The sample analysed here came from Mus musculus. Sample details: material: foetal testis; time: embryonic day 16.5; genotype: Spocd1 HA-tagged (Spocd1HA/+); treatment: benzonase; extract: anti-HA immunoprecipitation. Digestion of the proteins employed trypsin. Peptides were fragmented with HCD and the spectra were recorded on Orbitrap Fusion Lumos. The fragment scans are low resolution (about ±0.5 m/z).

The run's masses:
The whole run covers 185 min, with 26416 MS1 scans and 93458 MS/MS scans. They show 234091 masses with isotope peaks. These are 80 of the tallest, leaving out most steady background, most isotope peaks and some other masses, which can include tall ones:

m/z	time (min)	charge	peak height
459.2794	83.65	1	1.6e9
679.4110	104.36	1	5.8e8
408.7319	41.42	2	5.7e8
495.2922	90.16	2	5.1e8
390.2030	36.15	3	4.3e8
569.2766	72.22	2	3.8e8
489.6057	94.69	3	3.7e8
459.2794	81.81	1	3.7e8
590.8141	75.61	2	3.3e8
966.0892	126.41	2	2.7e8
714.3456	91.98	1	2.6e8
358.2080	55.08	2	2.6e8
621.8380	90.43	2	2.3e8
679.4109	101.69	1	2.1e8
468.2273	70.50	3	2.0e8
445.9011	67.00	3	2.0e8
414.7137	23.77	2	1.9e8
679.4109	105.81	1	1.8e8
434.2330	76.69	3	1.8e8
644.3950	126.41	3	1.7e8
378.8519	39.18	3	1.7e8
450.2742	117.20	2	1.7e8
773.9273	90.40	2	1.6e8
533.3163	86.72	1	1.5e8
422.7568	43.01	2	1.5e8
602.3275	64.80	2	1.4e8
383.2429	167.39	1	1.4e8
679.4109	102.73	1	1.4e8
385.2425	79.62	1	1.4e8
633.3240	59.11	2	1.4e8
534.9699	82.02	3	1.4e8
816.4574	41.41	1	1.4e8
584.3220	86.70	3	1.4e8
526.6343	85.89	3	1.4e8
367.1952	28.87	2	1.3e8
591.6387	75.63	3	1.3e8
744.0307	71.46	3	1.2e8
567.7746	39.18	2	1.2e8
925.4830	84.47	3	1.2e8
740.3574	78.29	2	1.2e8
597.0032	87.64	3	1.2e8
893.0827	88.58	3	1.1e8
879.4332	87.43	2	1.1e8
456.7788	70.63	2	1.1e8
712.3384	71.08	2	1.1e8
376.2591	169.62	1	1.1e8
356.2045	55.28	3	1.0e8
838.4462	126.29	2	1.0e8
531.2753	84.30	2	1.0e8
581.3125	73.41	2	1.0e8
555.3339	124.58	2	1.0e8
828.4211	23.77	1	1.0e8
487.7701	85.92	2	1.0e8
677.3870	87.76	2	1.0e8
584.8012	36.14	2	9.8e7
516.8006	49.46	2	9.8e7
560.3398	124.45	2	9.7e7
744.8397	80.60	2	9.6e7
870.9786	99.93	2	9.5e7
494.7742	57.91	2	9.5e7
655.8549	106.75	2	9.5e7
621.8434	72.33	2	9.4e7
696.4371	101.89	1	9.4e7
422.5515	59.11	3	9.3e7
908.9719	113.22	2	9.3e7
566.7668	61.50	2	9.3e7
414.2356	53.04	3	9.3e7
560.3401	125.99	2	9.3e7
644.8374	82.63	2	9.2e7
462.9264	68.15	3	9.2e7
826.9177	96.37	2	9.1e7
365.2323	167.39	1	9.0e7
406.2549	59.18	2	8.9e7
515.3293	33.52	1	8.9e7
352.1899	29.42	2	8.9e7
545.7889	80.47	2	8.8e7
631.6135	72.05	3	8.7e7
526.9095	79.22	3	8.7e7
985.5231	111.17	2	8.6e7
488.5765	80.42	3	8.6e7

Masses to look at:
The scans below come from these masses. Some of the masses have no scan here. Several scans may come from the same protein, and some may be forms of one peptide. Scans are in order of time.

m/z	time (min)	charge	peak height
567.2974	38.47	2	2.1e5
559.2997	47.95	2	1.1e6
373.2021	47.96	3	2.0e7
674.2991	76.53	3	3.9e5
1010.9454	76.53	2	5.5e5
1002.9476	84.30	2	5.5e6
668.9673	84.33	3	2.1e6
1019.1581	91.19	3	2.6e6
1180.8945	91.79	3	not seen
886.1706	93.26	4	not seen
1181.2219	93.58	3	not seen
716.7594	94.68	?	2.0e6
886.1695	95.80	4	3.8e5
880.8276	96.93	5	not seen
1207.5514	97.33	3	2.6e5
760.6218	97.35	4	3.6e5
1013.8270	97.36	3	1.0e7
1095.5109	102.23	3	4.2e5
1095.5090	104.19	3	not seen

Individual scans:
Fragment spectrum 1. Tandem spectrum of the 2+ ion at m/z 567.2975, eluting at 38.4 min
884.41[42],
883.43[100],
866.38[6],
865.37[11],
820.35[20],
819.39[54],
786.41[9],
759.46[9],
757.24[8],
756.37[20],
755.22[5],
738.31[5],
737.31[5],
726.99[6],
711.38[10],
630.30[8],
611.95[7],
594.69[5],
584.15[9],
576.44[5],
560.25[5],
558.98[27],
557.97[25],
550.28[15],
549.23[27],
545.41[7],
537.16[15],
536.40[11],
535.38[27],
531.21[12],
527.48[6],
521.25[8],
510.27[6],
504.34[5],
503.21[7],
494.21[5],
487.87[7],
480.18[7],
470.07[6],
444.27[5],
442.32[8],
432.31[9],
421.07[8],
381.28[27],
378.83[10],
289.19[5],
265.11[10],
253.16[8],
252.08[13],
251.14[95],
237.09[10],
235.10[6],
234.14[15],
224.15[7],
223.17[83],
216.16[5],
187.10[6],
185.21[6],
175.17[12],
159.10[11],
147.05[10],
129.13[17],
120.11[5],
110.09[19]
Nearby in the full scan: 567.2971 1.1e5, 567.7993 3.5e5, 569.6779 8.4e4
Candidate peptides:
1. HLPNLQM(ox)HK (0.95)
Protein: TP53-binding protein 1 (Tp53bp1, P70399)
What each peak is:
- 129.13: y1-18
- 147.05: y1
- 223.17: a2
- 251.14: b2
- 442.32: y7(2+)
- 444.27: b4-18
- 786.41: y6
- 883.43: y7
- 884.41: y7 iso1

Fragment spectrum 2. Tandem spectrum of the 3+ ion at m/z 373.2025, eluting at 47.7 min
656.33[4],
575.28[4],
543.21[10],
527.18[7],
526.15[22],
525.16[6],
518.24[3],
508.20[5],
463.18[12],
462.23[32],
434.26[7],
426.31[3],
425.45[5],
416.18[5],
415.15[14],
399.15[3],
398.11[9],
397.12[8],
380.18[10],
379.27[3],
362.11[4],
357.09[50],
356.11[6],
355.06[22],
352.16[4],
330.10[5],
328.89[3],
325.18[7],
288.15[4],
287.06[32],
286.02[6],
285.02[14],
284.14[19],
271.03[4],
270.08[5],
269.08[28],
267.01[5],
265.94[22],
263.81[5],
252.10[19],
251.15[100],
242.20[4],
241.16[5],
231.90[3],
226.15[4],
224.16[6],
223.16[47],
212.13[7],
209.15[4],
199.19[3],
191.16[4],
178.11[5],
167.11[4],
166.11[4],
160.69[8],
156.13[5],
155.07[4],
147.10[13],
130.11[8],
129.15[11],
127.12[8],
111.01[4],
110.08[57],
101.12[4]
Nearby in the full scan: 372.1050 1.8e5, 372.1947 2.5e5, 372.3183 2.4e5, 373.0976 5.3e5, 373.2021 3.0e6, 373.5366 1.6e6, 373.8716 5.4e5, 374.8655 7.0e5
Candidate peptides:
1. HLPNLQMHK (0.99)
Protein: TP53-binding protein 1 (Tp53bp1, P70399)
What each peak is:
- 110.08: Imm-H
- 129.15: y1-18
- 147.10: y1
- 223.16: a2
- 251.15: b2
- 284.14: y2
- 352.16: b6(2+)
- 397.12: y3-18
- 398.11: y3-17
- 399.15: y3-17 iso1
- 415.15: y3
- 416.18: y3 iso1
- 462.23: b4
- 463.18: b4 iso1
- 543.21: y4
- 575.28: b5
- 656.33: y5

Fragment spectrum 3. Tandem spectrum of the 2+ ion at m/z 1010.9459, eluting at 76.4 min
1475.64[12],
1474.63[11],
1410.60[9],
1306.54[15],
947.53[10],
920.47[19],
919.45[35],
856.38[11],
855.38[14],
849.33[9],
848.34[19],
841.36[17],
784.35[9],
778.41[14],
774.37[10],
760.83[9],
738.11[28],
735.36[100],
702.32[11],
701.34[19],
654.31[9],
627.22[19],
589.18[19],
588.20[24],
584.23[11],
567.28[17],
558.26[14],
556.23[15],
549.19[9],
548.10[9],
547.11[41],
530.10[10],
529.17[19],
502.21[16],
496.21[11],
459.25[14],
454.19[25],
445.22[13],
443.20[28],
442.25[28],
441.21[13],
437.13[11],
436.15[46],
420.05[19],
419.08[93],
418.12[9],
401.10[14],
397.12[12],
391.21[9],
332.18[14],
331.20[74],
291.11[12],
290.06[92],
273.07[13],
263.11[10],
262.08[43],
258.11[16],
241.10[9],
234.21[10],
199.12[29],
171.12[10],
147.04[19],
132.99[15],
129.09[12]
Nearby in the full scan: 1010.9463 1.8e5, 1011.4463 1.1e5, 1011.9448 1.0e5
Candidate peptides:
1. C(cam)EEQPTEDIAM(ox)IEQPSK (0.99)
Protein: TP53-binding protein 1 (Tp53bp1, P70399)
What each peak is:
- 129.09: y1-18
- 132.99: a1
- 147.04: y1
- 234.21: y2
- 262.08: a2
- 290.06: b2
- 331.20: y3
- 391.21: a3
- 401.10: b3-18
- 419.08: b3
- 420.05: b3 iso1
- 441.21: y4-18
- 442.25: y4-17
- 459.25: y4
- 529.17: b4-18
- 547.11: b4
- 548.10: b4 iso1
- 588.20: y5
- 627.22: b5-17
- 701.34: y6
- 702.32: y6 iso1
- 738.11: y13(2+)
- 848.34: y7
- 849.33: y7 iso1
- 919.45: y8
- 920.47: y8 iso1
- 1474.63: y13
- 1475.64: y13 iso1

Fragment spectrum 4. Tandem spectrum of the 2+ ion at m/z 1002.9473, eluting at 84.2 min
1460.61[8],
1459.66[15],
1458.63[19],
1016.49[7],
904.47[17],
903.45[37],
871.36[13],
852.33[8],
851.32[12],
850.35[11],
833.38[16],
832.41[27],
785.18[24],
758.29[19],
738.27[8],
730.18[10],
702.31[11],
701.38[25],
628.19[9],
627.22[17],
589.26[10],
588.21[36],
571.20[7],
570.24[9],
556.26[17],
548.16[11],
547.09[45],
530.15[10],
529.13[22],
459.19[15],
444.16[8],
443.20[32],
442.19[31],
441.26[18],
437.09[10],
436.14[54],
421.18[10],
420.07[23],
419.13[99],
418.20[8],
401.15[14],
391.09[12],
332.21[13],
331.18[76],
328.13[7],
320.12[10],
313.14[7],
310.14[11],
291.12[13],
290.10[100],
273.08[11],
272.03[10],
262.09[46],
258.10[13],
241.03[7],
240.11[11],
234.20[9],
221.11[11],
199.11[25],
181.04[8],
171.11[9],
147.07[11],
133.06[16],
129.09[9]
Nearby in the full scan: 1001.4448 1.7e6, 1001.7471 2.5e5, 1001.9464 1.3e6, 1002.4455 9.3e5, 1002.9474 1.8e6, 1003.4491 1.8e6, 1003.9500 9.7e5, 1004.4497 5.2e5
Compared with scan 3, this peptide measures about 16.00 Da lighter. Shared peaks include scan 3's b3, b4, y1, y2, y3, y4, y5 and y6. Shifted by that mass: that scan's y7 to 832.41, y8 to 903.45, y13 to 1458.63.
Candidate peptides:
1. C(cam)EEQPTEDIAMIEQPSK (0.99)
Protein: TP53-binding protein 1 (Tp53bp1, P70399)
What each peak is:
- 129.09: y1-18
- 133.06: a1
- 147.07: y1
- 234.20: y2
- 262.09: a2
- 272.03: b2-18
- 273.08: b2-17
- 290.10: b2
- 313.14: y3-18
- 331.18: y3
- 391.09: a3
- 401.15: b3-18
- 419.13: b3
- 420.07: b3 iso1
- 441.26: y4-18
- 442.19: y4-17
- 443.20: y8-18(2+)
- 459.19: y4
- 529.13: b4-18
- 547.09: b4
- 548.16: b4 iso1
- 570.24: y5-18
- 588.21: y5
- 589.26: y5 iso1
- 627.22: b5-17
- 628.19: b5-17 iso1
- 701.38: y6
- 702.31: y6 iso1
- 832.41: y7
- 833.38: y7 iso1
- 903.45: y8
- 904.47: y8 iso1
- 1016.49: y9
- 1458.63: y13
- 1459.66: y13 iso1

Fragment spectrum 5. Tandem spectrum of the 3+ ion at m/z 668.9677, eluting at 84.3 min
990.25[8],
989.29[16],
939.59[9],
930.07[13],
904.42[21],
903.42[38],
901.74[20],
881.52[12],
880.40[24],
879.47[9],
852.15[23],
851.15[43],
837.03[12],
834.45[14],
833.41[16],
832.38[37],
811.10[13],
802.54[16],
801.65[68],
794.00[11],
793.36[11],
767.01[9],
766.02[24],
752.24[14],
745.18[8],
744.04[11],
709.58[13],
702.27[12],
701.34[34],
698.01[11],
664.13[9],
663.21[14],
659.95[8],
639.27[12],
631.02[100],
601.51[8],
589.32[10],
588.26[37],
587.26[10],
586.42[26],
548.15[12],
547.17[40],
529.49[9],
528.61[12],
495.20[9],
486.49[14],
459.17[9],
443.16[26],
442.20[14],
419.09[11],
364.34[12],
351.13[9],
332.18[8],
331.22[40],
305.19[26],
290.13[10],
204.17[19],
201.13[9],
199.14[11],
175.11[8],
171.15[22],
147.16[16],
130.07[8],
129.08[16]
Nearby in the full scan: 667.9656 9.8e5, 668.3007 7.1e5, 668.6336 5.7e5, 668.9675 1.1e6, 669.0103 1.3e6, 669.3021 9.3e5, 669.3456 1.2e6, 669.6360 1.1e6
The same neutral mass as scan 4, in a different charge state and at about the same time. Shared peaks include scan 4's b4, y1, y3, y4, y5, y6, y7 and y8.
Candidate peptides:
1. C(cam)EEQPTEDIAMIEQPSK (0.99)
Protein: TP53-binding protein 1 (Tp53bp1, P70399)
What each peak is:
- 129.08: y1-18
- 147.16: y1
- 290.13: b2
- 331.22: y3
- 351.13: y6(2+)
- 419.09: b3
- 442.20: y4-17
- 459.17: y4
- 495.20: b8(2+)
- 547.17: b4
- 548.15: b4 iso1
- 588.26: y5
- 589.32: y5 iso1
- 631.02: y11(2+)
- 663.21: prec-18(3+)
- 701.34: y6
- 702.27: y6 iso1
- 794.00: y14(2+)
- 832.38: y7
- 833.41: y7 iso1
- 903.42: y8
- 904.42: y8 iso1
- 930.07: b16(2+)
- 989.29: b8
- 990.25: b8 iso1

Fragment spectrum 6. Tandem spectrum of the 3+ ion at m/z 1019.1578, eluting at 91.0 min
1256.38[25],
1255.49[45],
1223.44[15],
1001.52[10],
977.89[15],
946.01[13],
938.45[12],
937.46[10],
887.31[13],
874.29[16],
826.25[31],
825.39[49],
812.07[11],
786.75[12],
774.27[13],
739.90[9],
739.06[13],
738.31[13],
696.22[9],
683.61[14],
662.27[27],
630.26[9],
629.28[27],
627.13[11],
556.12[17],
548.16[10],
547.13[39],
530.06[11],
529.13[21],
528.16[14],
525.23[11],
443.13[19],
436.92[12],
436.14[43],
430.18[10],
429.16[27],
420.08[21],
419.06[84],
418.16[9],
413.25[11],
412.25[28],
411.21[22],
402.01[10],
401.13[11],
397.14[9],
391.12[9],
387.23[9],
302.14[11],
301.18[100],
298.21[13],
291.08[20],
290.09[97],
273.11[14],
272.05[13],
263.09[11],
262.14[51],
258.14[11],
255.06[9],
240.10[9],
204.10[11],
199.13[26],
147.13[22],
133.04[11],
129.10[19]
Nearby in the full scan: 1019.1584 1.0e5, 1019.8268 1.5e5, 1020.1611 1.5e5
Relative to scan 3, this peptide measures about 1034.57 Da heavier. Shared peaks include scan 3's b2, b3, b4 and y1.
Candidate peptides:
1. C(cam)EEQPTEDIAM(ox)IEQPSKDIPVTVQPGK (0.99)
Protein: TP53-binding protein 1 (Tp53bp1, P70399)
What each peak is:
- 129.10: y1-18
- 133.04: a1
- 147.13: y1
- 204.10: y2
- 262.14: a2
- 272.05: b2-18
- 290.09: b2
- 301.18: y3
- 391.12: a3
- 401.13: b3-18
- 411.21: y4-18
- 419.06: b3
- 420.08: b3 iso1
- 429.16: y4
- 430.18: y4 iso1
- 528.16: y5
- 529.13: b4-18
- 547.13: b4
- 548.16: b4 iso1
- 627.13: b5-17
- 629.28: y6
- 630.26: y6 iso1
- 683.61: y13(2+)
- 812.07: y15(2+)
- 825.39: y8
- 826.25: y8 iso1
- 874.29: b7
- 938.45: y9
- 1255.49: y23(2+) or b22-18(2+)

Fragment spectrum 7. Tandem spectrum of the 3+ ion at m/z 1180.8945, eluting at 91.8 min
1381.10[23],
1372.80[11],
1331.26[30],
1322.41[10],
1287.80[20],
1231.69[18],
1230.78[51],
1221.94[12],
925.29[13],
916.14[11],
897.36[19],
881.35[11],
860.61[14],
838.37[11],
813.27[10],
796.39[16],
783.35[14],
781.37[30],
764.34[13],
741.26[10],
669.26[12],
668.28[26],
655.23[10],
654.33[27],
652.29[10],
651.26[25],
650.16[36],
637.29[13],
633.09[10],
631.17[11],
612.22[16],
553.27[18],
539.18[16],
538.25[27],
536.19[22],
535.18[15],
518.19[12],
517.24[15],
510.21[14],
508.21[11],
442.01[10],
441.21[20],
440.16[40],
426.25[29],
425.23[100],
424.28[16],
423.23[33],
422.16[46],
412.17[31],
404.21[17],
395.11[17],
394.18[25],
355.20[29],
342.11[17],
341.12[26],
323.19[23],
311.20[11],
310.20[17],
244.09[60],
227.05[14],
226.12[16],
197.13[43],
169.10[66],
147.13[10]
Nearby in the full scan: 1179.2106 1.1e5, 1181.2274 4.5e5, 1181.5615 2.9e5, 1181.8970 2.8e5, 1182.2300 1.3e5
Candidate peptides:
1. ENPVLDIVSNPEQSAVEQGDSNSSFNEHLKEK (0.99)
Protein: TP53-binding protein 1 (Tp53bp1, P70399)
What each peak is:
- 147.13: y1
- 226.12: b2-18
- 244.09: b2
- 323.19: b3-18
- 341.12: b3
- 404.21: y3
- 412.17: a4
- 422.16: b4-18
- 440.16: b4
- 517.24: y4
- 535.18: b5-18
- 536.19: b5-17
- 553.27: b5
- 637.29: y5-17
- 650.16: y17(3+)
- 654.33: y5
- 655.23: y5 iso1
- 668.28: b6
- 669.26: b6 iso1
- 764.34: b7-17
- 781.37: b7
- 783.35: y6
- 796.39: y14(2+)
- 860.61: y15(2+)
- 897.36: y7
- 925.29: y16(2+)
- 1230.78: y22(2+)
- 1287.80: y23(2+)
- 1331.26: y24(2+)
- 1381.10: y25(2+)

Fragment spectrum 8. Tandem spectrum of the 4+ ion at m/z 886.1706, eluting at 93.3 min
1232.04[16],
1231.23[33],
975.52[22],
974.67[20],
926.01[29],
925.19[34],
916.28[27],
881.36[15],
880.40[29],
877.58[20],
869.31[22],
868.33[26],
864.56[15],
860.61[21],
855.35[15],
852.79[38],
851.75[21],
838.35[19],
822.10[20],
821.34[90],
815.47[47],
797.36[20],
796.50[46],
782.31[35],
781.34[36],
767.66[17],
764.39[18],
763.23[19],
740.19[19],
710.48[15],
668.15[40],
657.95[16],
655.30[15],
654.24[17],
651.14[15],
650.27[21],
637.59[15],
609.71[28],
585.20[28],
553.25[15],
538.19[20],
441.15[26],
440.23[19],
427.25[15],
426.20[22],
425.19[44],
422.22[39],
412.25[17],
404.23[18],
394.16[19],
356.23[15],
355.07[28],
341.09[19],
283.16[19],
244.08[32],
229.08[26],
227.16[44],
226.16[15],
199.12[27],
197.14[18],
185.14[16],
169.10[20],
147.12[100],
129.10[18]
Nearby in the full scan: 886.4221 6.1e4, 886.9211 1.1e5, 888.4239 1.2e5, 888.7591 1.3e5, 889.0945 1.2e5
Candidate peptides:
1. ENPVLDIVSN(deam)PEQSAVEQGDSNSSFNEHLKEK (0.25)
2. ENPVLDIVSNPEQSAVEQ(deam)GDSNSSFNEHLKEK (0.20)
3. ENPVLDIVSNPEQSAVEQGDSNSSFNEHLKEK as its M+1 isotope (0.20)
4. ENPVLDIVSNPEQ(deam)SAVEQGDSNSSFNEHLKEK (0.15)
5. something else (0.20)
Protein: TP53-binding protein 1 (Tp53bp1, P70399), if the peptide is right
What each peak is (best match):
- 147.12: y1
- 244.08: b2
- 341.09: b3
- 404.23: y3
- 422.22: b4-18
- 440.23: b4
- 553.25: b5
- 609.71: y10(2+)
- 650.27: b6-18 or y17(3+)
- 654.24: y5
- 668.15: b6
- 710.48: y12(2+)
- 781.34: b7
- 796.50: y14(2+)
- 838.35: b16-18(2+)
- 880.40: b8
- 881.36: b8 iso1
- 925.19: y16(2+)
- 974.67: y17(2+)

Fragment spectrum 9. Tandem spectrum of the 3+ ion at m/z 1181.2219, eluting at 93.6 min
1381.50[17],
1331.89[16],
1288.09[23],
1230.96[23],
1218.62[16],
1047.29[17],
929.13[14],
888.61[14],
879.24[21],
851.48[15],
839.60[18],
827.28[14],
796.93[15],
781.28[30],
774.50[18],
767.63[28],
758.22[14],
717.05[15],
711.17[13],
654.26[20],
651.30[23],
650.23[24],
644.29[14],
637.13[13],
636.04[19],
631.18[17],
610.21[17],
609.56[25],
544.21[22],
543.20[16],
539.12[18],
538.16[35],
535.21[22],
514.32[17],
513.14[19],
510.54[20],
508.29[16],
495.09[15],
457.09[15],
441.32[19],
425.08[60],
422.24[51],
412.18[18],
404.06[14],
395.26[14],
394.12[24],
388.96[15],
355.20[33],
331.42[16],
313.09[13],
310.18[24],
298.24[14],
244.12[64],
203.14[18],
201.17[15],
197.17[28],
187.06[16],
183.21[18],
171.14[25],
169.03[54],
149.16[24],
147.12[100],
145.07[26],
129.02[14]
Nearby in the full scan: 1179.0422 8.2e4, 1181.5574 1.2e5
Relative to scan 7, this peptide measures about 0.98 Da heavier. Shared peaks include scan 7's b2, b7, y1, y3, y5, y22(2+), y23(2+) and y25(2+).
Candidate peptides:
1. ENPVLDIVSNPEQSAVEQGDSN(deam)SSFNEHLKEK (0.70)
2. ENPVLDIVSNPEQSAVEQGDSNSSFN(deam)EHLKEK (0.05)
3. something else (0.25)
The doubt is over which residue is modified.
Protein: TP53-binding protein 1 (Tp53bp1, P70399), if the peptide is right
What each peak is (best match):
- 129.02: y1-18
- 147.12: y1
- 244.12: b2
- 313.09: a3
- 404.06: y3
- 412.18: a4
- 422.24: b4-18
- 535.21: b5-18
- 650.23: b6-18 or y17(3+)
- 654.26: y5
- 781.28: b7
- 796.93: y14(2+)
- 1218.62: y10
- 1230.96: y22(2+)
- 1288.09: y23(2+)
- 1331.89: y24(2+)
- 1381.50: y25(2+)

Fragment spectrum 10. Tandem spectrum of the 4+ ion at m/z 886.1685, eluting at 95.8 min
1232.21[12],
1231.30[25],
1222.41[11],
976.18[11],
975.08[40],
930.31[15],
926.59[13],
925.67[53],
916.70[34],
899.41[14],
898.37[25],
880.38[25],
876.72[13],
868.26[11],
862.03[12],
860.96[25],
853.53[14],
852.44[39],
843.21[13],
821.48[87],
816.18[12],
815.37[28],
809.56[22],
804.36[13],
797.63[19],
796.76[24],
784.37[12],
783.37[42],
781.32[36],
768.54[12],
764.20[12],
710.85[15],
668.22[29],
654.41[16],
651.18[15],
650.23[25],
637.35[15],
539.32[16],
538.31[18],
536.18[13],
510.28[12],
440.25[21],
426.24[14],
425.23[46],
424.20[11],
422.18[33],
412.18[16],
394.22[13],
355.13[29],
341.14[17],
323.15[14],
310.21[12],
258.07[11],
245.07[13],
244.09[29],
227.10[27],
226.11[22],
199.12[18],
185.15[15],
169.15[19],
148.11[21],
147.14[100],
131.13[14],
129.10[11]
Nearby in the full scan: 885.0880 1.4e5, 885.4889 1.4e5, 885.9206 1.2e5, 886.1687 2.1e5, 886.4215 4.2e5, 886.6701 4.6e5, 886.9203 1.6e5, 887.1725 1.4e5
Relative to scan 7, this peptide measures about 0.98 Da heavier. The peaks in common include that scan's b6, b7, y1, y5, y6, y14(2+), y15(2+) and y16(2+).
Candidate peptides:
1. ENPVLDIVSNPEQSAVEQGDSNSSFN(deam)EHLKEK (0.90)
2. ENPVLDIVSNPEQSAVEQGDSN(deam)SSFNEHLKEK (0.05)
The doubt is over which residue is modified.
Protein: TP53-binding protein 1 (Tp53bp1, P70399)
What each peak is (best match):
- 147.14: y1
- 226.11: b2-18
- 244.09: b2
- 258.07: y2-18
- 341.14: b3
- 412.18: a4
- 422.18: b4-18
- 440.25: b4
- 536.18: b5-17
- 650.23: b6-18 or y17(3+)
- 654.41: y5
- 668.22: b6
- 710.85: y12(2+)
- 781.32: b7
- 783.37: y6
- 784.37: y6 iso1
- 796.76: y14(2+)
- 852.44: a8
- 860.96: y15(2+)
- 880.38: b8
- 898.37: y7
- 899.41: y7 iso1
- 925.67: y16(2+)
- 975.08: y17(2+)
- 1231.30: y22(2+)

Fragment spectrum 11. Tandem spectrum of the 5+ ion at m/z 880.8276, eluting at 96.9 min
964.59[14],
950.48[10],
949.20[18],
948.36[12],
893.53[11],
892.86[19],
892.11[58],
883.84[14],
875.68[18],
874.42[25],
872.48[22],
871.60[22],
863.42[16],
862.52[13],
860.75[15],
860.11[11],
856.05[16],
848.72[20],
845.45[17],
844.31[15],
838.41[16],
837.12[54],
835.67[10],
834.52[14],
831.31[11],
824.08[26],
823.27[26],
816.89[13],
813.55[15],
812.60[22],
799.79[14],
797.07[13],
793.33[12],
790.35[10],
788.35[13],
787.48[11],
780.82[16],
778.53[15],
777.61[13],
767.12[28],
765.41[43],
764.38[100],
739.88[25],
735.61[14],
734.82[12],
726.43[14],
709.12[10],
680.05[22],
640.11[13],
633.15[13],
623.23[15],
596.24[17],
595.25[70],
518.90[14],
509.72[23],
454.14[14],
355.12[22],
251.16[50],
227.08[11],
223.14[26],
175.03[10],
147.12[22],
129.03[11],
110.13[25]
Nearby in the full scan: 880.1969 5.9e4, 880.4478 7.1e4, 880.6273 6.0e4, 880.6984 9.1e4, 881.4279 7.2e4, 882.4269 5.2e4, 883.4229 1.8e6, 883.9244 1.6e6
Candidate peptides:
1. HLPNLQM(ox)HKENPVLDIVSNPEQSAVEQGDSNSSFNEHLK as its M+2 isotope (0.80)
2. something else (0.20)
Protein: TP53-binding protein 1 (Tp53bp1, P70399), if the peptide is right
What each peak is:
- 110.13: Imm-H
- 147.12: y1
- 223.14: a2
- 251.16: b2
- 680.05: b11(2+)
- 787.48: y6
- 834.52: b14(2+)
- 874.42: y7
- 892.11: b15(2+)

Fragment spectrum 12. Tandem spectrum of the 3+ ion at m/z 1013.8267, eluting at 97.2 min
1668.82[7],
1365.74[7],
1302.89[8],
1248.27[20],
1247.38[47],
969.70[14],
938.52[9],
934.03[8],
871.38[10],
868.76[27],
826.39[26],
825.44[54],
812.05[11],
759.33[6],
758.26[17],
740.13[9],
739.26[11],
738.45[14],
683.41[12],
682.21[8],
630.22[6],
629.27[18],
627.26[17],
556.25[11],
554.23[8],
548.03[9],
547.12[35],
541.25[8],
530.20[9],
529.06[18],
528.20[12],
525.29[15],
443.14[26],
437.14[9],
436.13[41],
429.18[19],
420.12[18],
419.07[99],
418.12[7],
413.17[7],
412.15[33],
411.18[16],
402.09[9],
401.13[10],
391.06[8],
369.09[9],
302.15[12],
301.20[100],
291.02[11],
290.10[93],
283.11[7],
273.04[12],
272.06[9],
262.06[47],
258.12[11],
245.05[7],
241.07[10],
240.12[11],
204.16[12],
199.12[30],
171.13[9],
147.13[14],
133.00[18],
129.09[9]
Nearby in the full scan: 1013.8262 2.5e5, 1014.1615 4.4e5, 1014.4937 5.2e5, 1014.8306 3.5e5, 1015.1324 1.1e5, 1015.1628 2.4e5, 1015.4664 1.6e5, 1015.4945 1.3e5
Against scan 6, this peptide measures about 15.99 Da lighter. Recurring here: scan 6's y3, y4, y5, y6, y8, y9, y13(2+) and y15(2+).
Candidate peptides:
1. C(cam)EEQPTEDIAMIEQPSKDIPVTVQPGK (0.99)
Protein: TP53-binding protein 1 (Tp53bp1, P70399)
What each peak is:
- 129.09: y1-18
- 133.00: a1
- 147.13: y1
- 204.16: y2
- 262.06: a2
- 272.06: b2-18
- 273.04: b2-17
- 283.11: y3-18
- 290.10: b2
- 301.20: y3
- 391.06: a3
- 401.13: b3-18
- 411.18: y4-18
- 412.15: y4-17
- 419.07: b3
- 420.12: b3 iso1
- 429.18: y4
- 528.20: y5
- 529.06: b4-18
- 547.12: b4
- 548.03: b4 iso1
- 629.27: y6
- 630.22: y6 iso1
- 683.41: y13(2+)
- 738.45: y14-18(2+)
- 812.05: y15(2+)
- 825.44: y8
- 826.39: y8 iso1
- 934.03: y17(2+)
- 938.52: y9
- 969.70: y18(2+)
- 1247.38: y23(2+)
- 1365.74: y13

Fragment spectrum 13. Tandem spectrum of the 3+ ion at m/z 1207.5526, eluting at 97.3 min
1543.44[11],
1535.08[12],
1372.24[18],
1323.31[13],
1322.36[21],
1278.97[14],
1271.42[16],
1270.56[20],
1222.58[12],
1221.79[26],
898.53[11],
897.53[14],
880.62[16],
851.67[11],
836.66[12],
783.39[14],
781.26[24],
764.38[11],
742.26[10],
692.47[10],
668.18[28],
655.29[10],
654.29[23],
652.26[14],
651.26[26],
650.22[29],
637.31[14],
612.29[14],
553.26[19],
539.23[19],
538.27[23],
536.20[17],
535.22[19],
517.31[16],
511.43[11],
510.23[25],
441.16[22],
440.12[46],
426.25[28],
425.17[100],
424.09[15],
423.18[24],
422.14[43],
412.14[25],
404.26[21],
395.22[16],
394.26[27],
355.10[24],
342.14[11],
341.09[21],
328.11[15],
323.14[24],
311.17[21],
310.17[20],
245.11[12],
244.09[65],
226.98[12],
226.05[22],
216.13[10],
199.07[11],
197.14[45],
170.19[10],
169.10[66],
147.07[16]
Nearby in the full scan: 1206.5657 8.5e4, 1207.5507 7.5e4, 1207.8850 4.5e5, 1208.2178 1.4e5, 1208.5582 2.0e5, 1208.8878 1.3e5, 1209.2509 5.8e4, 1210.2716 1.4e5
Against scan 7, the neutral mass is about 79.97 Da heavier. The peaks in common include scan 7's b6, b7, y1, y3, y4, y5, y6 and y7. Moved by the same mass, divided by the ion's charge: that scan's y22(2+) to 1270.56.
Candidate peptides:
1. ENPVLDIVSNPEQSAVEQGDS(ph)NSSFNEHLKEK (0.50)
2. ENPVLDIVSNPEQSAVEQGDSNSS(ph)FNEHLKEK (0.15)
3. ENPVLDIVSNPEQS(ph)AVEQGDSNSSFNEHLKEK (0.10)
4. ENPVLDIVSNPEQSAVEQGDSNS(ph)SFNEHLKEK (0.10)
The doubt is over which residue is modified.
Protein: TP53-binding protein 1 (Tp53bp1, P70399)
What each peak is (best match):
- 147.07: y1
- 216.13: a2
- 226.05: b2-18
- 244.09: b2
- 323.14: b3-18
- 341.09: b3
- 404.26: y3
- 412.14: a4
- 422.14: b4-18
- 440.12: b4
- 517.31: y4
- 535.22: b5-18
- 553.26: b5
- 637.31: y5-17
- 650.22: b6-18
- 654.29: y5
- 655.29: y5 iso1
- 668.18: b6
- 764.38: b7-17
- 781.26: b7
- 783.39: y6
- 897.53: y7
- 1221.79: y21(2+) or y22-98(2+)
- 1270.56: y22(2+)
- 1535.08: y27(2+)

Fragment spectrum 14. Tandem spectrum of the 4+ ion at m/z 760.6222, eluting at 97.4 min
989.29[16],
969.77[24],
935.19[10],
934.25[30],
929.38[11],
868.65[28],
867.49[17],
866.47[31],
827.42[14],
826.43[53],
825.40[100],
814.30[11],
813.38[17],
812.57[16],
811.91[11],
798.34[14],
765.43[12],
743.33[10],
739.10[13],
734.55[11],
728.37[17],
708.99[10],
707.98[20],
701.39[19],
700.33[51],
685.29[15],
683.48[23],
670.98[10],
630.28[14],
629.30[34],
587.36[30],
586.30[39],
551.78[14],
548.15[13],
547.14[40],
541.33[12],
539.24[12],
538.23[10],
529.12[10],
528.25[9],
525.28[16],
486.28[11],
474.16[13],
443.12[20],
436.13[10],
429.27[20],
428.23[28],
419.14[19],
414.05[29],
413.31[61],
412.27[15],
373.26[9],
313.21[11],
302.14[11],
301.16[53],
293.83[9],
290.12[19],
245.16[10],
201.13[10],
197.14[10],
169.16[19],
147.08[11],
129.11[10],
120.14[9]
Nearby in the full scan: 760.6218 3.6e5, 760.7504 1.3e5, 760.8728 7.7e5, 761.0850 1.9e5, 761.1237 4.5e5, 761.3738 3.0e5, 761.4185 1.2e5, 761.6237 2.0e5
Same neutral mass as scan 12, in a different charge state and at about the same time. Recurring here: scan 12's y4, y5, y6, y8, y13(2+), y15(2+), y17(2+) and y18(2+).
Candidate peptides:
1. C(cam)EEQPTEDIAMIEQPSKDIPVTVQPGK (0.99)
Protein: TP53-binding protein 1 (Tp53bp1, P70399)
What each peak is:
- 129.11: y1-18
- 147.08: y1
- 290.12: b2
- 301.16: y3
- 413.31: y8(2+)
- 419.14: b3
- 429.27: y4
- 528.25: y5
- 529.12: b4-18
- 547.14: b4
- 548.15: b4 iso1
- 629.30: y6
- 630.28: y6 iso1
- 683.48: y13(2+)
- 728.37: y7
- 811.91: y15(2+)
- 825.40: y8
- 826.43: y8 iso1
- 868.65: y16(2+)
- 934.25: y17(2+)
- 969.77: y18(2+)
- 989.29: b8

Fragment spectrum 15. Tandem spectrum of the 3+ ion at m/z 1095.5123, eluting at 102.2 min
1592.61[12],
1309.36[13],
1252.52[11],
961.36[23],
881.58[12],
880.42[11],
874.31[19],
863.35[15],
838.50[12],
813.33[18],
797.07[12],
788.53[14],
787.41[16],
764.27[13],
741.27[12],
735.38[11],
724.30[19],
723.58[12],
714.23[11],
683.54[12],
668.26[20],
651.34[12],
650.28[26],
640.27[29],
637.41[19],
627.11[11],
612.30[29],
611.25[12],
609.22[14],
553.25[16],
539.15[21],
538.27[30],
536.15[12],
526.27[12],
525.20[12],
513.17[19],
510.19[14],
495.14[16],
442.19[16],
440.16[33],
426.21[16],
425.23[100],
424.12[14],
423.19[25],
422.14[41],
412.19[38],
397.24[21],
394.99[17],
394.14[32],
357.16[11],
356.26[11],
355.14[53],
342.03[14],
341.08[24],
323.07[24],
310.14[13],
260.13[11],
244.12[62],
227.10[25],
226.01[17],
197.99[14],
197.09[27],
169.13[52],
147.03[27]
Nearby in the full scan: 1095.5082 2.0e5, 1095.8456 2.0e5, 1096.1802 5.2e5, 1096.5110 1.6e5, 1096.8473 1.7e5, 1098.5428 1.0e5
Against scan 10, the neutral mass is about 257.13 Da lighter. Recurring here: scan 10's b2, b3, b4, b6, b8 and y1. Shifted by that mass: scan 10's y5 to 397.24 (y3 here), y6 to 526.27 (y4 here).
Candidate peptides:
1. ENPVLDIVSNPEQSAVEQGDSN(deam)SSFNEHLK (0.55)
2. ENPVLDIVSNPEQSAVEQ(deam)GDSNSSFNEHLK (0.25)
3. ENPVLDIVSN(deam)PEQSAVEQGDSNSSFNEHLK (0.05)
4. something else (0.15)
The doubt is over which residue is modified.
Protein: TP53-binding protein 1 (Tp53bp1, P70399)
What each peak is (best match):
- 147.03: y1
- 226.01: b2-18
- 227.10: b2-17
- 244.12: b2
- 260.13: y2
- 323.07: b3-18
- 341.08: b3
- 394.14: y6(2+)
- 397.24: y3
- 412.19: a4
- 422.14: b4-18
- 440.16: b4
- 525.20: a5
- 526.27: y4
- 536.15: b5-17
- 553.25: b5
- 640.27: y5
- 650.28: b6-18
- 651.34: b6-18 iso1
- 668.26: b6
- 735.38: y20(3+)
- 764.27: b7-17
- 787.41: y6
- 863.35: b8-17
- 874.31: y7
- 880.42: b8
- 961.36: y8
- 1252.52: y23(2+)
- 1309.36: y24(2+)
- 1592.61: y14

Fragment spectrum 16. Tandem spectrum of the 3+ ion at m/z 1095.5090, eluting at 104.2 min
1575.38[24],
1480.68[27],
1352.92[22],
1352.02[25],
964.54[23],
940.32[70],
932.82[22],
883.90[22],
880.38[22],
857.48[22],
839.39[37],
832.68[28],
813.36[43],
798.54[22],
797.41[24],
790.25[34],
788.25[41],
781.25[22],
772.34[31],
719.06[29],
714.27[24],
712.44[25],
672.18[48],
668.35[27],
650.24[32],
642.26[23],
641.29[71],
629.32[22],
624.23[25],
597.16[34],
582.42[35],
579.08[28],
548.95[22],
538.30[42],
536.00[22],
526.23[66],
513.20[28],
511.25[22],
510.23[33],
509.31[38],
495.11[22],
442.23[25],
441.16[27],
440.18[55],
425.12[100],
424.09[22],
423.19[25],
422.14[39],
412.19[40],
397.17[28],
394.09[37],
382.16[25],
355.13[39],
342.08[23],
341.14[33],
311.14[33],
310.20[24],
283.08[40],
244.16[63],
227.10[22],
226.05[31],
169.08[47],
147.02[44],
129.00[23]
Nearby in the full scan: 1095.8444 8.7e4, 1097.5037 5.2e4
Against scan 10, the neutral mass is about 257.14 Da lighter. Recurring here: that scan's b2, b3, b4, b7, b8 and y1. Moved by the same mass, divided by the ion's charge: scan 10's y5 to 397.17 (y3 here), y6 to 526.23 (y4 here), y7 to 641.29 (y5 here), y12(2+) to 582.42 (y10(2+) here).
Candidate peptides:
1. ENPVLDIVSNPEQSAVEQGDSNSSFN(deam)EHLK (0.85)
2. something else (0.15)
Protein: TP53-binding protein 1 (Tp53bp1, P70399)
What each peak is:
- 129.00: y1-18
- 147.02: y1
- 226.05: b2-18
- 244.16: b2
- 341.14: b3
- 397.17: y3
- 412.19: a4
- 422.14: b4-18
- 440.18: b4
- 526.23: y4
- 582.42: y10(2+)
- 624.23: y5-17
- 641.29: y5
- 642.26: y5 iso1
- 650.24: b6-18
- 668.35: b6 or y12(2+)
- 781.25: b7
- 788.25: y6
- 797.41: b15(2+)
- 857.48: y7-18
- 880.38: b8

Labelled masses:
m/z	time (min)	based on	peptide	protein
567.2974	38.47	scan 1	HLPNLQM(ox)HK	Tp53bp1
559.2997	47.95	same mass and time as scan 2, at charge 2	HLPNLQMHK	Tp53bp1
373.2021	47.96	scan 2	HLPNLQMHK	Tp53bp1
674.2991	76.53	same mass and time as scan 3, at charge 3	C(cam)EEQPTEDIAM(ox)IEQPSK	Tp53bp1
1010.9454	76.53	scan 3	C(cam)EEQPTEDIAM(ox)IEQPSK	Tp53bp1
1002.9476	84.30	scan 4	C(cam)EEQPTEDIAMIEQPSK	Tp53bp1
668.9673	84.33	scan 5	C(cam)EEQPTEDIAMIEQPSK	Tp53bp1
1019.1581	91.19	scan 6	C(cam)EEQPTEDIAM(ox)IEQPSKDIPVTVQPGK	Tp53bp1
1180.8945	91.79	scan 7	ENPVLDIVSNPEQSAVEQGDSNSSFNEHLKEK	Tp53bp1
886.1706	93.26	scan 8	ENPVLDIVSN(deam)PEQSAVEQGDSNSSFNEHLKEK (only a guess)	Tp53bp1, if the peptide is right
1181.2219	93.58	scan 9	ENPVLDIVSNPEQSAVEQGDSN(deam)SSFNEHLKEK (uncertain)	Tp53bp1, if the peptide is right
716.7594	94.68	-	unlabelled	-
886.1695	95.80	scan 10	ENPVLDIVSNPEQSAVEQGDSNSSFN(deam)EHLKEK (site uncertain)	Tp53bp1
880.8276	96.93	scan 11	HLPNLQM(ox)HKENPVLDIVSNPEQSAVEQGDSNSSFNEHLK as its M+2 isotope (uncertain)	Tp53bp1, if the peptide is right
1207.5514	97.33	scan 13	ENPVLDIVSNPEQSAVEQGDS(ph)NSSFNEHLKEK (site uncertain)	Tp53bp1
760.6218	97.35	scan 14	C(cam)EEQPTEDIAMIEQPSKDIPVTVQPGK	Tp53bp1
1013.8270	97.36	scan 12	C(cam)EEQPTEDIAMIEQPSKDIPVTVQPGK	Tp53bp1
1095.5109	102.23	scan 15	ENPVLDIVSNPEQSAVEQGDSN(deam)SSFNEHLK (site uncertain)	Tp53bp1
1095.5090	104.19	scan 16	ENPVLDIVSNPEQSAVEQGDSNSSFN(deam)EHLK	Tp53bp1

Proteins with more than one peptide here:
- Scans 1, 2, 3, 4, 5, 6, 7, 10, 12, 13, 14, 15 and 16: 5 peptides of TP53-binding protein 1 (Tp53bp1, P70399). These scans cover residues 51-91 and 221-247 of its 1969 residues. Scans 8, 9 and 11 may belong here too.